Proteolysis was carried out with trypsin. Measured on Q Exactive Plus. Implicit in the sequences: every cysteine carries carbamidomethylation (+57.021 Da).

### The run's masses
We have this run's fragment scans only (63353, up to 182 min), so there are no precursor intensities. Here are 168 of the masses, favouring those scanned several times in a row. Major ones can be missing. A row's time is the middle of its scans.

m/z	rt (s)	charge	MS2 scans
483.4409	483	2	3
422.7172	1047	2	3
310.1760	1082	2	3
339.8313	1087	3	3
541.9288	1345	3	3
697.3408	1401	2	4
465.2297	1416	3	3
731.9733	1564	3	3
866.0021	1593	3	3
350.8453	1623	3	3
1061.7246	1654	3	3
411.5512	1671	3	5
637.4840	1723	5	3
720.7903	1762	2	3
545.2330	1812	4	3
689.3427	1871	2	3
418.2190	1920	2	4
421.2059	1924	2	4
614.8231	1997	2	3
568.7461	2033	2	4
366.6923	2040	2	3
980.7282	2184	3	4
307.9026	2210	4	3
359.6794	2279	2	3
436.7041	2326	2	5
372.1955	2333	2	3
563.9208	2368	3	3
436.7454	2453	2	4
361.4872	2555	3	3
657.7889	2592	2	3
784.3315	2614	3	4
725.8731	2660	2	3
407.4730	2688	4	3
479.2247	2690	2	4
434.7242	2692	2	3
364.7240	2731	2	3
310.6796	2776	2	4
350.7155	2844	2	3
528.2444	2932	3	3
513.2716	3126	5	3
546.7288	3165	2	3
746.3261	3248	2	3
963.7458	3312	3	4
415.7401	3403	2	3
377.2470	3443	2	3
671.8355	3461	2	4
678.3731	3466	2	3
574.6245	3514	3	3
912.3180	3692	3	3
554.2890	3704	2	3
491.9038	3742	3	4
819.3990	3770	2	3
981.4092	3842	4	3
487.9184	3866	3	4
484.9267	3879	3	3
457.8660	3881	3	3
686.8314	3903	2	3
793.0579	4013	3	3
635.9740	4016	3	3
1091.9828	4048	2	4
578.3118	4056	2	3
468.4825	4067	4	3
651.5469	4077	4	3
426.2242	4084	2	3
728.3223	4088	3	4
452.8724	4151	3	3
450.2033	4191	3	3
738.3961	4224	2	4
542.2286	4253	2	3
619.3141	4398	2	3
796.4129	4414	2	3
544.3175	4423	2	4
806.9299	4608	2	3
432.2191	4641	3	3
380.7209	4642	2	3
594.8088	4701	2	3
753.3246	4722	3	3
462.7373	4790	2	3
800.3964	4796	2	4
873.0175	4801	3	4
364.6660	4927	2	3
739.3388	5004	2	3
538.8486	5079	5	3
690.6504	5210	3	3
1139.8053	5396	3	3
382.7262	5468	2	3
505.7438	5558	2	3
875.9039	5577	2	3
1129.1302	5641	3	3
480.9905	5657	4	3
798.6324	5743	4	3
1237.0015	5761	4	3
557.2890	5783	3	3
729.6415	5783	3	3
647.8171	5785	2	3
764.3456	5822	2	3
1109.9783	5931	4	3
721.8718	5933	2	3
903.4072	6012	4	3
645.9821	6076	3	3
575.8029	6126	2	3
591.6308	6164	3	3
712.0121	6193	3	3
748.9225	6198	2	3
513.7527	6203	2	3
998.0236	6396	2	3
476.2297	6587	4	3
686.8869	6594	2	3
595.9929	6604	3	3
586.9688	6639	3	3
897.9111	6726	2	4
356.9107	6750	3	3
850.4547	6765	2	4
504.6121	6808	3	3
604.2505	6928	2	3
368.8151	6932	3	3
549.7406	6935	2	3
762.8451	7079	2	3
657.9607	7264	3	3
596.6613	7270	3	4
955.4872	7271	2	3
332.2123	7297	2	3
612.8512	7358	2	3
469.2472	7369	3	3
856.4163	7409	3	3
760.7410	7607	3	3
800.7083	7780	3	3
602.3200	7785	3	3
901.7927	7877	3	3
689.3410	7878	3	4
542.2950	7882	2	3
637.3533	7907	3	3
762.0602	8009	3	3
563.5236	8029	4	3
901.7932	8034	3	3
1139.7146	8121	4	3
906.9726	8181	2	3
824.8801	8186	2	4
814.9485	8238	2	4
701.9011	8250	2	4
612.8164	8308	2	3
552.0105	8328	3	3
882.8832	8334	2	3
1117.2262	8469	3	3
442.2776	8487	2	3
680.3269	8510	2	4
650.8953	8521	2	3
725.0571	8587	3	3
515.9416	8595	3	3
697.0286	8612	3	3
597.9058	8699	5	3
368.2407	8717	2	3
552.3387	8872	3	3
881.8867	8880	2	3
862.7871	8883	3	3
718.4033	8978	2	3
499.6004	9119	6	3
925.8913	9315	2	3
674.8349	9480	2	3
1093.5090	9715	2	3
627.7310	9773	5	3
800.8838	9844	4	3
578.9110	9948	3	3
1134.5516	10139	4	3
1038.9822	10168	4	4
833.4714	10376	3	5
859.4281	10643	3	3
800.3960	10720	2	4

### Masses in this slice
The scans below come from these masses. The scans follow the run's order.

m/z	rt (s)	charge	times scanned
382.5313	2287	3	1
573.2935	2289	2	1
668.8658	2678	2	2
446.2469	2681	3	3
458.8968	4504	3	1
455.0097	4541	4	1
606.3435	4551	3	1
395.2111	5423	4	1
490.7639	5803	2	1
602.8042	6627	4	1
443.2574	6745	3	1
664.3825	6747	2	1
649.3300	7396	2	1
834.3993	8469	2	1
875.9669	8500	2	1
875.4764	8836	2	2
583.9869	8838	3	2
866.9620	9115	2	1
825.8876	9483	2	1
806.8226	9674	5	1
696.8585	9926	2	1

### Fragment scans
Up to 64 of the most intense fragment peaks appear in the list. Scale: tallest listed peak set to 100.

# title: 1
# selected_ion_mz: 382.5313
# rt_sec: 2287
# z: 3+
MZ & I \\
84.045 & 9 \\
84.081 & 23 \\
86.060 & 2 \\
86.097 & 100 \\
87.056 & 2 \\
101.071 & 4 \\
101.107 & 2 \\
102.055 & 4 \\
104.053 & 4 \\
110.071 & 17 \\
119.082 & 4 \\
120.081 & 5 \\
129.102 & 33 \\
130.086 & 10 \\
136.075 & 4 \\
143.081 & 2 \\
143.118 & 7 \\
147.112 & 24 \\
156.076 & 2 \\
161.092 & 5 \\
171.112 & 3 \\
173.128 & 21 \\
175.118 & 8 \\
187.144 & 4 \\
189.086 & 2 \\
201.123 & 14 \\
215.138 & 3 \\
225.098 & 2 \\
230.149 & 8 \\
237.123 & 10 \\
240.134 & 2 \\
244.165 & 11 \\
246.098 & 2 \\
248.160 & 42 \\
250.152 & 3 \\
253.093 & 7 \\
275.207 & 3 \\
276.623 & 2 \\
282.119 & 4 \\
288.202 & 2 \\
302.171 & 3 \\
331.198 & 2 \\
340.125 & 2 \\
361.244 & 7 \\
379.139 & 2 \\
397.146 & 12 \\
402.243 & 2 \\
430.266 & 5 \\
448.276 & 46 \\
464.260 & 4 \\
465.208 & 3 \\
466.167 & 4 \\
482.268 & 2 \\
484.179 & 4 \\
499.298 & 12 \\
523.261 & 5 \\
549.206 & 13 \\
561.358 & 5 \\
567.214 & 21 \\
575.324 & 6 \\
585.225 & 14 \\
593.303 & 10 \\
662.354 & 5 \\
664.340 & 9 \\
Likeliest peptide: GSHDSTISLTK (near certain)
Assignments: 147.112 = y1; 248.160 = y2; 361.244 = y3; 448.276 = y4; 561.358 = y5; 282.119 = b3; 397.146 = b4; 484.179 = b5; 585.225 = b6; 129.102 = y1-H2O; 130.086 = y1-NH3; 230.149 = y2-H2O; 430.266 = y4-H2O; 379.139 = b4-H2O; 466.167 = b5-H2O; 567.214 = b6-H2O; 161.092 = int ST-CO; 173.128 = int IS-CO; 187.144 = int TI-CO; 189.086 = int ST; 201.123 = int IS; 215.138 = int TI; 225.098 = int SH; 253.093 = int HD; 302.171 = int STI; 340.125 = int SHD; 84.081 = imm. K-NH3; 86.097 = imm. L/I; 101.107 = imm. K; 110.071 = imm. H

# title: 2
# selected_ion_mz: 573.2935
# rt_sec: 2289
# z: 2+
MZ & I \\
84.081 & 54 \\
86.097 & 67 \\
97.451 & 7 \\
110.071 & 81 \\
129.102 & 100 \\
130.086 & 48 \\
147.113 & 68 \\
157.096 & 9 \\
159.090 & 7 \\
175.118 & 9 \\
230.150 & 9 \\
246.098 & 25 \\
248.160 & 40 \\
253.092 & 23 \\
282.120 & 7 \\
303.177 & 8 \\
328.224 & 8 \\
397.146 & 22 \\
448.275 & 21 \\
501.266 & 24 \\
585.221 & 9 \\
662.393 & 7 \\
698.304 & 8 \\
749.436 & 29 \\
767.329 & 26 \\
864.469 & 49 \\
Same neutral mass as scan 1, in a different charge state and at about the same time. Recurring here: scan 1's b3, b4, b6, y1, y2 and y4.
Likeliest peptide: GSHDSTISLTK (near certain)
Assignments: 147.113 = y1; 248.160 = y2; 448.275 = y4; 749.436 = y7; 864.469 = y8; 501.266 = y9^2+; 282.120 = b3; 397.146 = b4; 585.221 = b6; 698.304 = b7; 129.102 = y1-H2O; 130.086 = y1-NH3; 230.150 = y2-H2O; 767.329 = b8-H2O; 253.092 = int HD; 84.081 = imm. K-NH3; 86.097 = imm. L/I; 110.071 = imm. H

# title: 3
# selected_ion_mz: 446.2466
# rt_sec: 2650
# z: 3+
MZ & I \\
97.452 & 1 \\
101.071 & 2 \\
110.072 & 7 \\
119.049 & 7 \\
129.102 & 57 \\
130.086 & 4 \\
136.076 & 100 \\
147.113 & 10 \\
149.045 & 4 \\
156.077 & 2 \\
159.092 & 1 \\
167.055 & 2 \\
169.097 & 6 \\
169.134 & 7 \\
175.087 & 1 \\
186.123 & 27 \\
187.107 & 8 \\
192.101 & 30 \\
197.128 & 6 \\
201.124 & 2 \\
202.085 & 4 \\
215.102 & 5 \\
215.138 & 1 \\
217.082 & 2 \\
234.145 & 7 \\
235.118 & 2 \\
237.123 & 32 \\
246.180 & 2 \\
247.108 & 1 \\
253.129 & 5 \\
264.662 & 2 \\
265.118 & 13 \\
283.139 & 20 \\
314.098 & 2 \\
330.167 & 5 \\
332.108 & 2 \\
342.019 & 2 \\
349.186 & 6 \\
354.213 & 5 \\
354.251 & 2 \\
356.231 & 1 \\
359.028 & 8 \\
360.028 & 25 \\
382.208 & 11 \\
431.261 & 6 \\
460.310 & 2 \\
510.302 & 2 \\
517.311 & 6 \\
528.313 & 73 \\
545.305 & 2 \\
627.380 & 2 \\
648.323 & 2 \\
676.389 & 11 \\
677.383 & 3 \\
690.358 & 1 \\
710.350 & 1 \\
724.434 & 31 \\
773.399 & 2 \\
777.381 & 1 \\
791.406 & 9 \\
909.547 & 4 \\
Likeliest peptide: YTYGKPVPGQVK (near certain)
Assignments: 147.113 = y1; 246.180 = y2; 431.261 = y4; 528.313 = y5; 264.662 = y5^2+; 627.380 = y6; 724.434 = y7; 909.547 = y9; 265.118 = b2; 710.350 = b6; 129.102 = y1-H2O; 130.086 = y1-NH3; 356.231 = y3-H2O; 247.108 = b2-H2O; 791.406 = b7-H2O; 237.123 = a2; 169.134 = int PV-CO; 186.123 = int GK; 197.128 = int PV; 283.139 = int PGQ; 349.186 = int YGK; 382.208 = int VPGQ; 101.071 = imm. Q; 136.076 = imm. Y

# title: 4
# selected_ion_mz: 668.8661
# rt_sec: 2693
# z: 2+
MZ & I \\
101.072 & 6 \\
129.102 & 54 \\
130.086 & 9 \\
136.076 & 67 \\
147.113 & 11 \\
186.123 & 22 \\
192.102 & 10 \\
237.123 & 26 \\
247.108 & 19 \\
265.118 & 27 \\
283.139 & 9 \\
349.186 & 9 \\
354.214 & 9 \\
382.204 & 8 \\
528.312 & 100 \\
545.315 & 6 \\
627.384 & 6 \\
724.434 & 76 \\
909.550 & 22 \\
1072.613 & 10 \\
Same neutral mass as scan 3, at another charge. Shared peaks include that scan's b2, y1, y5, y6, y7 and y9.
Likeliest peptide: YTYGKPVPGQVK (near certain)
Assignments: 147.113 = y1; 528.312 = y5; 627.384 = y6; 724.434 = y7; 909.550 = y9; 1072.613 = y10; 265.118 = b2; 129.102 = y1-H2O; 130.086 = y1-NH3; 247.108 = b2-H2O; 237.123 = a2; 186.123 = int GK; 283.139 = int PGQ; 349.186 = int YGK; 101.072 = imm. Q; 136.076 = imm. Y

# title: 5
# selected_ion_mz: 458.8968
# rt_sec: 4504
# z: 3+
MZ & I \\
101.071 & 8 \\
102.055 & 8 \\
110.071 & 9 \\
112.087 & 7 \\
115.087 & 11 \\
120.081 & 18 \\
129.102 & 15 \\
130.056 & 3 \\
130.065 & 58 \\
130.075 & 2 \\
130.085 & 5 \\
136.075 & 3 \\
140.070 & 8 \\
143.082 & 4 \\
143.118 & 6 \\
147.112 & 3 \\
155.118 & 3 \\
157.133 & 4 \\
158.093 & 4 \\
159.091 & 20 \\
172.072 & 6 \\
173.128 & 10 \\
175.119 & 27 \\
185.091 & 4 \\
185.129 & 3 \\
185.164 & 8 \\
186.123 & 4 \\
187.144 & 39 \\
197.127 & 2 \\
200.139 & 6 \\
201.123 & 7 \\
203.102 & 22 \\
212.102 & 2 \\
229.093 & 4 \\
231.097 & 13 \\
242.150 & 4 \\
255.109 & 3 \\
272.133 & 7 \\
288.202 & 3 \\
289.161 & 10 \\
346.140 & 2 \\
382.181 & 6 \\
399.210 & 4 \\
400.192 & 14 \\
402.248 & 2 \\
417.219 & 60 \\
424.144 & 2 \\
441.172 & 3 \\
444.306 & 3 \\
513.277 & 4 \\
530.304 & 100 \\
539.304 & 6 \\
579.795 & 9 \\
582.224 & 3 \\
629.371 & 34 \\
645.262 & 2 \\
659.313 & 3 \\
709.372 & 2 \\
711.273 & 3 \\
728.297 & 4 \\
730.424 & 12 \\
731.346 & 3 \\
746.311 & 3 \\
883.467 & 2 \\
Likeliest peptide: TENGGWTVIQNR (near certain)
Assignments: 175.119 = y1; 289.161 = y2; 417.219 = y3; 530.304 = y4; 629.371 = y5; 730.424 = y6; 231.097 = b2; 645.262 = b6; 746.311 = b7; 158.093 = y1-NH3; 272.133 = y2-NH3; 399.210 = y3-H2O; 400.192 = y3-NH3; 513.277 = y4-NH3; 441.172 = b5-H2O; 728.297 = b7-H2O; 203.102 = a2; 172.072 = int NG; 173.128 = int TV-CO; 201.123 = int TV; 229.093 = int NGG; 242.150 = int IQ; 101.071 = imm. Q; 102.055 = imm. E; 112.087 = imm. R-NH3; 159.091 = imm. W

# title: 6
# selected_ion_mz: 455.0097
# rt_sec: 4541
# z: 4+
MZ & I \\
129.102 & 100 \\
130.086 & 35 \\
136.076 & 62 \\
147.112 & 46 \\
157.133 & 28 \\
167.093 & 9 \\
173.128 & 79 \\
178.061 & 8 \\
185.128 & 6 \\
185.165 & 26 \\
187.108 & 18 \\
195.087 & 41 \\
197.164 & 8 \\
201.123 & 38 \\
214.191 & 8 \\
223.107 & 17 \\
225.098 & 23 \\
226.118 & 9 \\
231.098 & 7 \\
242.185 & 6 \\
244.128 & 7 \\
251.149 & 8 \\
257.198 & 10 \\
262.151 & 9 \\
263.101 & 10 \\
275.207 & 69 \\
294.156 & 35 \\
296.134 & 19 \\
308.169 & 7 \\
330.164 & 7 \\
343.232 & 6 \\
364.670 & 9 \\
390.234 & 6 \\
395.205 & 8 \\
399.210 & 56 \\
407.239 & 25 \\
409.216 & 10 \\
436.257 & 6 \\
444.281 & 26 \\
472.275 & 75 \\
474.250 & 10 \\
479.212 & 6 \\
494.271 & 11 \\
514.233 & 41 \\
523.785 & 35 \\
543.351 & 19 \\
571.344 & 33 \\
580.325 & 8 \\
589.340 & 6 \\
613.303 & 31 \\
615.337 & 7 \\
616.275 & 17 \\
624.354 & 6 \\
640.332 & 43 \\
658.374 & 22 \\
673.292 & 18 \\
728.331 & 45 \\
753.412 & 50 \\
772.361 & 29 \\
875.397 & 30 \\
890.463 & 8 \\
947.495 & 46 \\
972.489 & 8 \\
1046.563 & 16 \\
Likeliest peptide: KITEVSLVGHLSYDKK (near certain)
Assignments: 147.112 = y1; 275.207 = y2; 390.234 = y3; 640.332 = y5; 753.412 = y6; 890.463 = y7; 947.495 = y8; 474.250 = y8^2+; 1046.563 = y9; 523.785 = y9^2+; 580.325 = y10^2+; 242.185 = b2; 343.232 = b3; 472.275 = b4; 571.344 = b5; 658.374 = b6; 129.102 = y1-H2O; 130.086 = y1-NH3; 257.198 = y2-H2O; 187.108 = y3-NH3^2+; 624.354 = b12-NH3^2+; 214.191 = a2; 444.281 = a4; 543.351 = a5; 167.093 = int GH-CO; 173.128 = int SL-CO; 195.087 = int GH; 201.123 = int SL; 231.098 = int TE; 244.128 = int DK; 251.149 = int HL; 294.156 = int VGH; 308.169 = int GHL; 330.164 = int TEV; 395.205 = int GHLS; 407.239 = int LVGH; 479.212 = int LSYD; 136.076 = imm. Y

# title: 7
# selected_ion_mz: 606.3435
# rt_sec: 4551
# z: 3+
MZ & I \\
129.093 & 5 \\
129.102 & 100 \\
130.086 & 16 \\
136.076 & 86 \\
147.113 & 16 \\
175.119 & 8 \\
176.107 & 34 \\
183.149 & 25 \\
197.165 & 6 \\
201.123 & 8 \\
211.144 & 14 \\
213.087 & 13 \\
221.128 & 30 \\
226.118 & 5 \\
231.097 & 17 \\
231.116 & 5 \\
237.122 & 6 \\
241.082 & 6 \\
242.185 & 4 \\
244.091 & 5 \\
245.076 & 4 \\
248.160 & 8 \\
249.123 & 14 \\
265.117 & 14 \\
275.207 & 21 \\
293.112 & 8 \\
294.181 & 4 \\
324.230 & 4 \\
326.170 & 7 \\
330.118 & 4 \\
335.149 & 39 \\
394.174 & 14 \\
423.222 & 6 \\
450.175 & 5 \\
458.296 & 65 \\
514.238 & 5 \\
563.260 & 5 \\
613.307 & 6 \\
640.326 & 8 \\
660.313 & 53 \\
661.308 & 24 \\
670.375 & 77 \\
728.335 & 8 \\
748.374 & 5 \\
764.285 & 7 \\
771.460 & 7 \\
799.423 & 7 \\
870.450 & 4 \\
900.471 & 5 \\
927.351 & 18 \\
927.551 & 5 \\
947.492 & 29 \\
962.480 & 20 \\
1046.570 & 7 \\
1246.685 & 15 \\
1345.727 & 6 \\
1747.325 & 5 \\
Same neutral mass as scan 6, at another charge and at about the same time. Recurring here: that scan's b2, y1, y2, y5, y8 and y9.
Likeliest peptide: KITEVSLVGHLSYDKK (near certain)
Assignments: 147.113 = y1; 275.207 = y2; 640.326 = y5; 947.492 = y8; 1046.570 = y9; 1246.685 = y11; 1345.727 = y12; 242.185 = b2; 771.460 = b7; 927.551 = b9; 129.102 = y1-H2O; 130.086 = y1-NH3; 136.076 = imm. Y

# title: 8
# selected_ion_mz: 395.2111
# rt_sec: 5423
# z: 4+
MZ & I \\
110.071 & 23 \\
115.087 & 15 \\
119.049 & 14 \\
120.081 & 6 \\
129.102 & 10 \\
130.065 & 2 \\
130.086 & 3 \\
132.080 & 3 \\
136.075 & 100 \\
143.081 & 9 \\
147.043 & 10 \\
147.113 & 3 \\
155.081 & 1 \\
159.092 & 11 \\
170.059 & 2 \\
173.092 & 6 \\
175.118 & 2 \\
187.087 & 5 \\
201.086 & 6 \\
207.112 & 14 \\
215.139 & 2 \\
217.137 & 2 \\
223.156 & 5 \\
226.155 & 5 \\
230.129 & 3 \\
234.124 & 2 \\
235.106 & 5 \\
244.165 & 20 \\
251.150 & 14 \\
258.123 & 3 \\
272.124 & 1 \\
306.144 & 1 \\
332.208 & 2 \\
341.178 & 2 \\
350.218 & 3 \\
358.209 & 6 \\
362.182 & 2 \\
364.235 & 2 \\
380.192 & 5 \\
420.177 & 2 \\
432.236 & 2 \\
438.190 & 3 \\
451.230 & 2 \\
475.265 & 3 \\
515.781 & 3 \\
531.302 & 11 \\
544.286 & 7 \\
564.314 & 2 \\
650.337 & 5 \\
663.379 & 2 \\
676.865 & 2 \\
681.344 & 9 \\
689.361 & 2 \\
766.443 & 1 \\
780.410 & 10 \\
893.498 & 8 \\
Likeliest peptide: YAAELHLVHWNPK (near certain)
Assignments: 147.113 = y1; 244.165 = y2; 358.209 = y3; 544.286 = y4; 681.344 = y5; 341.178 = y5^2+; 780.410 = y6; 893.498 = y7; 515.781 = y8^2+; 235.106 = b2; 306.144 = b3; 129.102 = y1-H2O; 130.086 = y1-NH3; 226.155 = y2-H2O; 207.112 = a2; 115.087 = int AA-CO; 143.081 = int AA; 173.092 = int AE-CO; 201.086 = int AE; 223.156 = int LH-CO; 251.150 = int LH; 272.124 = int AAE; 350.218 = int HLV; 362.182 = int ELH-H2O; 364.235 = int LHL; 380.192 = int ELH; 438.190 = int HWN; 451.230 = int AELH; 110.071 = imm. H; 136.075 = imm. Y; 159.092 = imm. W

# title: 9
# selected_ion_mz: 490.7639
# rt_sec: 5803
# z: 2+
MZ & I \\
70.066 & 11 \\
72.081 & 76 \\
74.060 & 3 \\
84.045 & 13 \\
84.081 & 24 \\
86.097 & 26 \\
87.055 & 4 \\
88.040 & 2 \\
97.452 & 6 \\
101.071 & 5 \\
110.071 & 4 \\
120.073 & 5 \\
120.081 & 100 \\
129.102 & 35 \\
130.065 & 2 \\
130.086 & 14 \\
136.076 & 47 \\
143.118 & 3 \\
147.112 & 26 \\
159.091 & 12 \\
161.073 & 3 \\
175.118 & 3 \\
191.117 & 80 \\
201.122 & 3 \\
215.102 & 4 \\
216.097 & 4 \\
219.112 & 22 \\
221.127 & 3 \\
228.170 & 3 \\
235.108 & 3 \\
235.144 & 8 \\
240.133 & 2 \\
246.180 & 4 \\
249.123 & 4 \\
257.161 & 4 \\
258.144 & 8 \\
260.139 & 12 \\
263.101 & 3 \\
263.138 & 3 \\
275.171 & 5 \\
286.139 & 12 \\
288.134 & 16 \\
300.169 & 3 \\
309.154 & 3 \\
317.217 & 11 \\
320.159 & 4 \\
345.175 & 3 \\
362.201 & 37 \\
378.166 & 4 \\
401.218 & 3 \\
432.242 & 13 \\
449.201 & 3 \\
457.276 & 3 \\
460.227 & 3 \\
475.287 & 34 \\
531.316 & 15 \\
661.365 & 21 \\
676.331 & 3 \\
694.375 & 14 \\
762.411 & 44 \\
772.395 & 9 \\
Likeliest peptide: AFTWLSQK (near certain)
Assignments: 147.112 = y1; 275.171 = y2; 362.201 = y3; 475.287 = y4; 661.365 = y5; 762.411 = y6; 219.112 = b2; 320.159 = b3; 129.102 = y1-H2O; 130.086 = y1-NH3; 257.161 = y2-H2O; 258.144 = y2-NH3; 345.175 = y3-NH3; 457.276 = y4-H2O; 191.117 = a2; 201.122 = int LS; 216.097 = int SQ; 221.127 = int FT-CO; 249.123 = int FT; 260.139 = int TW-CO; 288.134 = int TW; 300.169 = int WL; 401.218 = int TWL; 74.060 = imm. T; 84.045 = imm. Q-NH3; 84.081 = imm. K-NH3; 86.097 = imm. L/I; 101.071 = imm. Q; 120.081 = imm. F; 159.091 = imm. W

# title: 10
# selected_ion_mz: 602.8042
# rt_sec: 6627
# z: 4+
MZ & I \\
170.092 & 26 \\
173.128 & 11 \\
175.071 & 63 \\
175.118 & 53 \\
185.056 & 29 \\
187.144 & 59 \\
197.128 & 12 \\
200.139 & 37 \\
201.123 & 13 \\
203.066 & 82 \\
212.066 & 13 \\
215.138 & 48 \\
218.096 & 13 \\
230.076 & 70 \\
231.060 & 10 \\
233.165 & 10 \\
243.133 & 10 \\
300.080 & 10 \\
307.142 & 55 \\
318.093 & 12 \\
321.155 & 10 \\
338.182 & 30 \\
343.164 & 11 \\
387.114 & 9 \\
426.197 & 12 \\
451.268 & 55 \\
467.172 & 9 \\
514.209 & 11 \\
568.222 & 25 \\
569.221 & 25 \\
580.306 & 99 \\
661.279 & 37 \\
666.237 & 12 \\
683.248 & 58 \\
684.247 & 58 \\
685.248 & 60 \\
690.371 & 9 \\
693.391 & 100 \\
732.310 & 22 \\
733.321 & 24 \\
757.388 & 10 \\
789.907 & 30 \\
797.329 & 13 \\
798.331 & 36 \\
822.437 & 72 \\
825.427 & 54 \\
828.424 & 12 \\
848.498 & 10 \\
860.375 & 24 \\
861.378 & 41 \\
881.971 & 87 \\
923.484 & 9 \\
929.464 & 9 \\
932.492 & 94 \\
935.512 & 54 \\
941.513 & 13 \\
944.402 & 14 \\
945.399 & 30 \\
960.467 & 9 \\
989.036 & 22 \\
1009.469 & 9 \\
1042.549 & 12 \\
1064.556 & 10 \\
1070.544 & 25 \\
Likeliest peptide: SDDNLTLADRDKELELELYR (near certain)
Assignments: 175.118 = y1; 338.182 = y2; 451.268 = y3; 580.306 = y4; 693.391 = y5; 822.437 = y6; 935.512 = y7; 1064.556 = y8; 789.907 = y12^2+; 825.427 = y13^2+; 881.971 = y14^2+; 932.492 = y15^2+; 989.036 = y16^2+; 203.066 = b2; 318.093 = b3; 321.155 = y2-NH3; 923.484 = y15-H2O^2+; 185.056 = b2-H2O; 300.080 = b3-H2O; 175.071 = a2; 187.144 = int LT-CO; 197.128 = int LT-H2O; 215.138 = int LT; 230.076 = int DN; 231.060 = int DD; 243.133 = int EL

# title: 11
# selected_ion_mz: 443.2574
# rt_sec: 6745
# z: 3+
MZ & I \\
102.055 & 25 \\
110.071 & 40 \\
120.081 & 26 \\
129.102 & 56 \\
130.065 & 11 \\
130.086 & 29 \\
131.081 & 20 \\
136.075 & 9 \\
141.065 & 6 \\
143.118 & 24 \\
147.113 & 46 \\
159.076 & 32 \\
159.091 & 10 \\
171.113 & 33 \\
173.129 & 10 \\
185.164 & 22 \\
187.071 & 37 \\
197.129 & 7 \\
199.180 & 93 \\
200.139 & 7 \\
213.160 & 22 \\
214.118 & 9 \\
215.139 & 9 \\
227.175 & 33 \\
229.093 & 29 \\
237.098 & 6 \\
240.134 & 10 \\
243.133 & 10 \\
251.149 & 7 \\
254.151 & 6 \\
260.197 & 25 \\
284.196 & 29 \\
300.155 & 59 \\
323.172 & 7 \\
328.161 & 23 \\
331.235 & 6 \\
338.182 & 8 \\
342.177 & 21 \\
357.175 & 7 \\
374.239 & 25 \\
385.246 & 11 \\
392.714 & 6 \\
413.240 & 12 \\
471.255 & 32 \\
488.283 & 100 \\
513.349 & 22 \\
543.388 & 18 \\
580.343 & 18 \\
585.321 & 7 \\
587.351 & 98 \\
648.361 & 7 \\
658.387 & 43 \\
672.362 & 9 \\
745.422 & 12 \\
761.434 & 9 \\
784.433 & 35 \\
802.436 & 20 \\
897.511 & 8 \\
Likeliest peptide: LLGELGSAVNNLK (near certain)
Assignments: 147.113 = y1; 260.197 = y2; 374.239 = y3; 488.283 = y4; 587.351 = y5; 658.387 = y6; 745.422 = y7; 802.436 = y8; 227.175 = b2; 284.196 = b3; 413.240 = b4; 129.102 = y1-H2O; 130.086 = y1-NH3; 471.255 = y4-NH3; 784.433 = y8-H2O; 897.511 = y9-H2O; 199.180 = a2; 385.246 = a4; 131.081 = int SA-CO; 141.065 = int SA-H2O; 143.118 = int LG-CO; 159.076 = int SA; 171.113 = int LG; 187.071 = int GE; 214.118 = int VN; 215.139 = int EL-CO; 229.093 = int NN; 243.133 = int EL; 300.155 = int LGE; 328.161 = int VNN; 342.177 = int NNL; 357.175 = int GELG; 102.055 = imm. E

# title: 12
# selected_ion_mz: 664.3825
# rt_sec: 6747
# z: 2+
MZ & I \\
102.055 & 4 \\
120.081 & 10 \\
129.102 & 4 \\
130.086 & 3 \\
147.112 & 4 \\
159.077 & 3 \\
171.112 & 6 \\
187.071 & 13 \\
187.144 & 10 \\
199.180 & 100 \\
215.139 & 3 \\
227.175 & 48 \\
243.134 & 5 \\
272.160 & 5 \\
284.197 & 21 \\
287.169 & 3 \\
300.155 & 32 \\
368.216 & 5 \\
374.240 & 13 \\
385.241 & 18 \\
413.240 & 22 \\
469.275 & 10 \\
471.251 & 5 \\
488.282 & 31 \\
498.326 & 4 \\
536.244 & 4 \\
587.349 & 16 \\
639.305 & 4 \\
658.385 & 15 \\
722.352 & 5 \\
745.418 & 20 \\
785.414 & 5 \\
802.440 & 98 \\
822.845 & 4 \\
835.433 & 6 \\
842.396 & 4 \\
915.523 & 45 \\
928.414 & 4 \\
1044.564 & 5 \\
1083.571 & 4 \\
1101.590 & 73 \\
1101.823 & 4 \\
The same neutral mass as scan 11, in a different charge state and at about the same time. Recurring here: scan 11's b4, y1, y3, y4, y5, y6, y7 and y8.
Likeliest peptide: LLGELGSAVNNLK (near certain)
Assignments: 147.112 = y1; 374.240 = y3; 488.282 = y4; 587.349 = y5; 658.385 = y6; 745.418 = y7; 802.440 = y8; 915.523 = y9; 1044.564 = y10; 1101.590 = y11; 227.175 = b2; 284.197 = b3; 413.240 = b4; 129.102 = y1-H2O; 130.086 = y1-NH3; 471.251 = y4-NH3; 785.414 = y8-NH3; 1083.571 = y11-H2O; 199.180 = a2; 385.241 = a4; 159.077 = int SA; 171.112 = int LG; 187.071 = int GE; 215.139 = int EL-CO; 243.134 = int EL; 300.155 = int LGE; 102.055 = imm. E

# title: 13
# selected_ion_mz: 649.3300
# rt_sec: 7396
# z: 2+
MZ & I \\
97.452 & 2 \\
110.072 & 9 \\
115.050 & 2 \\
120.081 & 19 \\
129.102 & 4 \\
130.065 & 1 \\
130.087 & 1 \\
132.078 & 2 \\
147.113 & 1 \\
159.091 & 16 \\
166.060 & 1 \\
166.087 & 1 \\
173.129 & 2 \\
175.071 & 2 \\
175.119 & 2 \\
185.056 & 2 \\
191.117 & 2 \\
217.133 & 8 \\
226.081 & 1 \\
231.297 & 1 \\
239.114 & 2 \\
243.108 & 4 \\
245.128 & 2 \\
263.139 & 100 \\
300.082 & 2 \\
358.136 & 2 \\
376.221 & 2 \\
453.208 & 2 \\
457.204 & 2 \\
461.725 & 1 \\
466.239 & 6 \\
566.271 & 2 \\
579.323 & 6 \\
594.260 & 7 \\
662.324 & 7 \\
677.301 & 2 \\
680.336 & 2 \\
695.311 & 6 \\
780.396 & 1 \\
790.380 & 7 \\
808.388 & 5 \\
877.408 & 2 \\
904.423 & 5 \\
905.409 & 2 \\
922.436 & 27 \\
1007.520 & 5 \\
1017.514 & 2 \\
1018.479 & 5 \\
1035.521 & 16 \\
Likeliest peptide: NQDVHTINLPF (near certain)
Assignments: 166.087 = y1; 263.139 = y2; 376.221 = y3; 243.108 = b2; 358.136 = b3; 457.204 = b4; 594.260 = b5; 695.311 = b6; 808.388 = b7; 922.436 = b8; 461.725 = b8^2+; 1035.521 = b9; 245.128 = y2-H2O; 226.081 = b2-NH3; 677.301 = b6-H2O; 790.380 = b7-H2O; 904.423 = b8-H2O; 905.409 = b8-NH3; 453.208 = b8-NH3^2+; 1017.514 = b9-H2O; 1018.479 = b9-NH3; 566.271 = a5; 780.396 = a7; 1007.520 = a9; 239.114 = int HT; 466.239 = int HTIN; 110.072 = imm. H; 120.081 = imm. F

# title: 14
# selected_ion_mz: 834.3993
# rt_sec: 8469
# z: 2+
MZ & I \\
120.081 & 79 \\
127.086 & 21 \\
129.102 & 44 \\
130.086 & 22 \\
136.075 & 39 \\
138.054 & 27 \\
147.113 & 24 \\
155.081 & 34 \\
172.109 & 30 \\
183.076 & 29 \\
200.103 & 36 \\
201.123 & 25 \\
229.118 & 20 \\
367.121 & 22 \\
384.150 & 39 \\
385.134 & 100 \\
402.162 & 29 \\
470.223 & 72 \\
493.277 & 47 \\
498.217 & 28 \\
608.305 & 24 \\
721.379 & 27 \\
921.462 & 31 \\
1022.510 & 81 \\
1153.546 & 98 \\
Likeliest peptide: QASDIMTEALDFAQK (near certain)
Assignments: 147.113 = y1; 493.277 = y4; 608.305 = y5; 721.379 = y6; 921.462 = y8; 1022.510 = y9; 1153.546 = y10; 200.103 = b2; 402.162 = b4; 129.102 = y1-H2O; 130.086 = y1-NH3; 183.076 = b2-NH3; 384.150 = b4-H2O; 385.134 = b4-NH3; 498.217 = b5-NH3; 172.109 = a2; 201.123 = int DI-CO; 229.118 = int DI; 120.081 = imm. F

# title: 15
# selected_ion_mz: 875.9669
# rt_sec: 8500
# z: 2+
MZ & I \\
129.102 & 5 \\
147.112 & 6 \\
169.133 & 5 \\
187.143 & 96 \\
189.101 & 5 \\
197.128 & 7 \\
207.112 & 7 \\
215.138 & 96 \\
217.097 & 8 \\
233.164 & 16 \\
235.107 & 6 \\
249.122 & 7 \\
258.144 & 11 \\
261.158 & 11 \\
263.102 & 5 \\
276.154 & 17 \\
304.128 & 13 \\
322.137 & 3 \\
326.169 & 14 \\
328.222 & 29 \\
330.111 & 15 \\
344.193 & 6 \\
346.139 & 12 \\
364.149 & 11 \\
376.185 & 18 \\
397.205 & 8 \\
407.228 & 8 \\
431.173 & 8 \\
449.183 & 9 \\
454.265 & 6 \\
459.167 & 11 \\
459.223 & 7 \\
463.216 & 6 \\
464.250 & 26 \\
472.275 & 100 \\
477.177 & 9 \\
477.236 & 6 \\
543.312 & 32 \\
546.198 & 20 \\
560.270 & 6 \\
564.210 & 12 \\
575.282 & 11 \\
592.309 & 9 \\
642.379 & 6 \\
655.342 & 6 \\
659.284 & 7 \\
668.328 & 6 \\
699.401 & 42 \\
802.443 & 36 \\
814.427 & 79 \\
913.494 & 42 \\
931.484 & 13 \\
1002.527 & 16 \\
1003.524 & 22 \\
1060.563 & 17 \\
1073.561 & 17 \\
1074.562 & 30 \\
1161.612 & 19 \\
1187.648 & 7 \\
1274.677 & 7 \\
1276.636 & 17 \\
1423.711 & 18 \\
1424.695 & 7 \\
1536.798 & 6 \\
Likeliest peptide: TILFDTFVN(deam)GVAPVEK (near certain)
Assignments: 147.112 = y1; 276.154 = y2; 472.275 = y4; 543.312 = y5; 642.379 = y6; 699.401 = y7; 814.427 = y8; 913.494 = y9; 1060.563 = y10; 1161.612 = y11; 1276.636 = y12; 1423.711 = y13; 1536.798 = y14; 215.138 = b2; 328.222 = b3; 129.102 = y1-H2O; 258.144 = y2-H2O; 454.265 = y4-H2O; 197.128 = b2-H2O; 187.143 = a2; 233.164 = int LF-CO; 235.107 = int FD-CO; 249.122 = int TF; 261.158 = int LF; 263.102 = int FD; 326.169 = int PVE; 346.139 = int FDT-H2O; 364.149 = int FDT; 376.185 = int LFD; 397.205 = int APVE; 463.216 = int DTFV; 477.236 = int LFDT

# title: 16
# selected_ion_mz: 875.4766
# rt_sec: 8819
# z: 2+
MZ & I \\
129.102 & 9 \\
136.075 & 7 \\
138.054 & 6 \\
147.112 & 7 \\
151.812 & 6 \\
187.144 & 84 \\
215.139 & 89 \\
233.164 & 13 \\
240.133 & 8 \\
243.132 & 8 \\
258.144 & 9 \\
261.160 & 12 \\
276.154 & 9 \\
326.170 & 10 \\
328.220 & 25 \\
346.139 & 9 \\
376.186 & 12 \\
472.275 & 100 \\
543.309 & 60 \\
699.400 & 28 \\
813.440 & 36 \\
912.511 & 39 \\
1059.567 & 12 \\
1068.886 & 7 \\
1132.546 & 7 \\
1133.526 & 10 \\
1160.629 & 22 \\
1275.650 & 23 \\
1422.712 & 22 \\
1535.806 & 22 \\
Against scan 15, the neutral mass is about 0.98 Da lighter. Shared peaks include that scan's b2, b3, y1, y2, y4, y5 and y7. Moved by the same mass: scan 15's y8 to 813.440, y9 to 912.511, y10 to 1059.567, y11 to 1160.629, y12 to 1275.650.
Likeliest peptide: TILFDTFVNGVAPVEK (near certain)
Assignments: 147.112 = y1; 276.154 = y2; 472.275 = y4; 543.309 = y5; 699.400 = y7; 813.440 = y8; 912.511 = y9; 1059.567 = y10; 1160.629 = y11; 1275.650 = y12; 1422.712 = y13; 1535.806 = y14; 215.139 = b2; 328.220 = b3; 129.102 = y1-H2O; 258.144 = y2-H2O; 187.144 = a2; 233.164 = int LF-CO; 261.160 = int LF; 326.170 = int PVE; 376.186 = int LFD

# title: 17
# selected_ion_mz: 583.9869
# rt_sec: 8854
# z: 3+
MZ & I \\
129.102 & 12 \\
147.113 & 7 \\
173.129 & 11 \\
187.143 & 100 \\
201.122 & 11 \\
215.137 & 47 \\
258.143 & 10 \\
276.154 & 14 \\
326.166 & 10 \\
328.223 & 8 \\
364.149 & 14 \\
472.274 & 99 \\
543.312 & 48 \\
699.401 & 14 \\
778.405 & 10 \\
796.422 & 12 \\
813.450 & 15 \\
Same neutral mass as scan 16, in a different charge state. Recurring here: that scan's b2, b3, y1, y2, y4, y5, y7 and y8.
Likeliest peptide: TILFDTFVNGVAPVEK (near certain)
Assignments: 147.113 = y1; 276.154 = y2; 472.274 = y4; 543.312 = y5; 699.401 = y7; 813.450 = y8; 215.137 = b2; 328.223 = b3; 129.102 = y1-H2O; 258.143 = y2-H2O; 796.422 = y8-NH3; 187.143 = a2; 364.149 = int FDT

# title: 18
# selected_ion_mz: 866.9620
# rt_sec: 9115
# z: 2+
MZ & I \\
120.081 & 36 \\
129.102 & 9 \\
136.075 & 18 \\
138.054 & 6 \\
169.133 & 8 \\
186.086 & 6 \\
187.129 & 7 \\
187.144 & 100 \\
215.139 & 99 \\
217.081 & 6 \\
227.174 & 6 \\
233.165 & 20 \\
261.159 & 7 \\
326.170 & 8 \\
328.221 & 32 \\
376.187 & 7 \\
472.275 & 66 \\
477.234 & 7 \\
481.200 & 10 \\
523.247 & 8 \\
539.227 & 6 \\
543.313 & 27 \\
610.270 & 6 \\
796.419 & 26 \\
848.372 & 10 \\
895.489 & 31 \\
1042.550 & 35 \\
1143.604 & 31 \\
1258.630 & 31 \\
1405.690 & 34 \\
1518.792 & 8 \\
Compared with scan 16, this peptide measures about 17.03 Da lighter. Recurring here: scan 16's b2, b3, y4 and y5. Moved by the same mass: scan 16's y8 to 796.419, y9 to 895.489, y10 to 1042.550, y11 to 1143.604, y12 to 1258.630.
Likeliest peptide: TILFDTFVN(-nh3)GVAPVEK (likely)
Assignments: 472.275 = y4; 543.313 = y5; 796.419 = y8; 895.489 = y9; 1042.550 = y10; 1143.604 = y11; 1258.630 = y12; 1405.690 = y13; 1518.792 = y14; 215.139 = b2; 328.221 = b3; 129.102 = y1-H2O; 187.144 = a2; 217.081 = int DT; 227.174 = int IL; 233.165 = int LF-CO; 261.159 = int LF; 326.170 = int PVE; 376.187 = int LFD; 477.234 = int LFDT; 120.081 = imm. F

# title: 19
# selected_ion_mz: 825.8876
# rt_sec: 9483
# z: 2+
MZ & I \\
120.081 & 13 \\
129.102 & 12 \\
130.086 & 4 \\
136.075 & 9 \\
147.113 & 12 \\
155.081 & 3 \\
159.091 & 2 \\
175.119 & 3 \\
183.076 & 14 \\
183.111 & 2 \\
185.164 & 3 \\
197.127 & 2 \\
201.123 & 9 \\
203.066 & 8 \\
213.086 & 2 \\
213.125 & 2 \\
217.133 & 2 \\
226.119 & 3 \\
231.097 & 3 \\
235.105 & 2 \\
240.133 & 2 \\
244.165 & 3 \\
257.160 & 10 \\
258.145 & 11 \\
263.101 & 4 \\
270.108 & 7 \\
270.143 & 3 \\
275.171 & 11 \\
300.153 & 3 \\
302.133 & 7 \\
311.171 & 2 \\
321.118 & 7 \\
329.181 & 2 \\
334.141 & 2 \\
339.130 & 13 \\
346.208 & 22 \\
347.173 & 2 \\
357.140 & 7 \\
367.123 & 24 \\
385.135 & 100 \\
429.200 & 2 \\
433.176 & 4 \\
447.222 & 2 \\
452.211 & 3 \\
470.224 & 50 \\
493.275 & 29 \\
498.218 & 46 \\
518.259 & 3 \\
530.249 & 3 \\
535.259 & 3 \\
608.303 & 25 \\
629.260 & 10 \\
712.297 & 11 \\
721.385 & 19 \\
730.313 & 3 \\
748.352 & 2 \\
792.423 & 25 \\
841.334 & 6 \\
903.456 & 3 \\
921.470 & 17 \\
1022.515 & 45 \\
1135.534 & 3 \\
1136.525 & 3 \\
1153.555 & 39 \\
Compared with scan 14, the neutral mass is about 17.02 Da lighter. Recurring here: scan 14's y1, y4, y5, y6, y8, y9 and y10. Shifted by that mass: scan 14's b2 to 183.076, b4 to 385.135.
Likeliest peptide: (pyro)-QASDIMTEALDFAQK (near certain)
Assignments: 147.113 = y1; 275.171 = y2; 346.208 = y3; 493.275 = y4; 608.303 = y5; 721.385 = y6; 792.423 = y7; 921.470 = y8; 1022.515 = y9; 1153.555 = y10; 183.076 = b2; 270.108 = b3; 385.135 = b4; 498.218 = b5; 629.260 = b6; 730.313 = b7; 129.102 = y1-H2O; 130.086 = y1-NH3; 257.160 = y2-H2O; 258.145 = y2-NH3; 329.181 = y3-NH3; 903.456 = y8-H2O; 1135.534 = y10-H2O; 1136.525 = y10-NH3; 367.123 = b4-H2O; 712.297 = b7-H2O; 841.334 = b8-H2O; 155.081 = a2; 357.140 = a4; 470.224 = a5; 203.066 = int SD; 213.086 = int TE-H2O; 231.097 = int TE; 235.105 = int DF-CO; 263.101 = int DF; 300.153 = int ALD; 302.133 = int TEA; 334.141 = int DFA; 347.173 = int FAQ; 429.200 = int EALD; 433.176 = int MTEA; 447.222 = int ALDF; 120.081 = imm. F

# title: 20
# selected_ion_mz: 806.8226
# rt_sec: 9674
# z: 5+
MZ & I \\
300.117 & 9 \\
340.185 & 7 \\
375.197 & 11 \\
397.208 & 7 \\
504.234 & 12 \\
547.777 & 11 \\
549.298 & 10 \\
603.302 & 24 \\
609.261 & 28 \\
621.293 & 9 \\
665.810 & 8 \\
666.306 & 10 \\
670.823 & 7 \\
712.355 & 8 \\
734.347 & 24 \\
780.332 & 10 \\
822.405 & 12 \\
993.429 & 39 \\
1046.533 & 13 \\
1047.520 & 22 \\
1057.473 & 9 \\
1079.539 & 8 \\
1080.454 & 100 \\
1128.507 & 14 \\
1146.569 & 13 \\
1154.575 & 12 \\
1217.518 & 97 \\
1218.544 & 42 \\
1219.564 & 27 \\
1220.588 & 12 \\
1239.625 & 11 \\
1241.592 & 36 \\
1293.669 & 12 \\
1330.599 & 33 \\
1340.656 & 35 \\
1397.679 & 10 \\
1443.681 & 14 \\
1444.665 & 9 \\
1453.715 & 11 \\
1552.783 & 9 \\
Likeliest peptide: VLMEGVRPSNADALVGKSLYVSVTVILHSGSDMVEAER as its M+1 isotope (very likely)
Assignments: 375.197 = y3; 504.234 = y4; 603.302 = y5; 734.347 = y6; 993.429 = y9; 1080.454 = y10; 1217.518 = y11; 609.261 = y11^2+; 1330.599 = y12; 665.810 = y12^2+; 1443.681 = y13; 822.405 = y15^2+; 1046.533 = y19^2+; 1146.569 = y21^2+; 1154.575 = b11; 1340.656 = b13; 670.823 = b13^2+; 1453.715 = b14; 1552.783 = b15

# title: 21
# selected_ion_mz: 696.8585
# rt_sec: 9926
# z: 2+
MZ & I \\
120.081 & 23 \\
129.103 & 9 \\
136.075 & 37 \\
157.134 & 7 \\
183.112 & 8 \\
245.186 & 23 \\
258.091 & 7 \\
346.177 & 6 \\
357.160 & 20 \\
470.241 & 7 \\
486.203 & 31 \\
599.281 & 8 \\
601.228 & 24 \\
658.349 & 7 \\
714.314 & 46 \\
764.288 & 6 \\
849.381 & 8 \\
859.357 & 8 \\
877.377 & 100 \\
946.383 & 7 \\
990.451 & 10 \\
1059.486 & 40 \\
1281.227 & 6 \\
Likeliest peptide: LPCVEDYLSAIL (near certain)
Assignments: 245.186 = y2; 470.241 = b4; 599.281 = b5; 714.314 = b6; 877.377 = b7; 990.451 = b8; 859.357 = b7-H2O; 1059.486 = b9-H2O; 849.381 = a7; 258.091 = int PC; 357.160 = int PCV; 486.203 = int PCVE; 601.228 = int PCVED; 764.288 = int PCVEDY; 136.075 = imm. Y

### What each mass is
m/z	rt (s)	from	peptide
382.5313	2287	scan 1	GSHDSTISLTK
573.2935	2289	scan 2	GSHDSTISLTK
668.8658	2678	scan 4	YTYGKPVPGQVK
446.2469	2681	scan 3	YTYGKPVPGQVK
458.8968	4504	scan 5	TENGGWTVIQNR
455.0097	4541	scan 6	KITEVSLVGHLSYDKK
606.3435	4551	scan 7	KITEVSLVGHLSYDKK
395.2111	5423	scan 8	YAAELHLVHWNPK
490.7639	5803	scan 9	AFTWLSQK
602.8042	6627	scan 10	SDDNLTLADRDKELELELYR
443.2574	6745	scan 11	LLGELGSAVNNLK
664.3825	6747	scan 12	LLGELGSAVNNLK
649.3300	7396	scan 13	NQDVHTINLPF
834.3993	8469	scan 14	QASDIMTEALDFAQK
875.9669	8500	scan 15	TILFDTFVN(deam)GVAPVEK
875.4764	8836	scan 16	TILFDTFVNGVAPVEK
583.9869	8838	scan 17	TILFDTFVNGVAPVEK
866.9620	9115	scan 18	TILFDTFVN(-nh3)GVAPVEK (uncertain)
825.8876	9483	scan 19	(pyro)-QASDIMTEALDFAQK
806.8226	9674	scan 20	VLMEGVRPSNADALVGKSLYVSVTVILHSGSDMVEAER as its M+1 isotope
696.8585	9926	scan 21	LPCVEDYLSAIL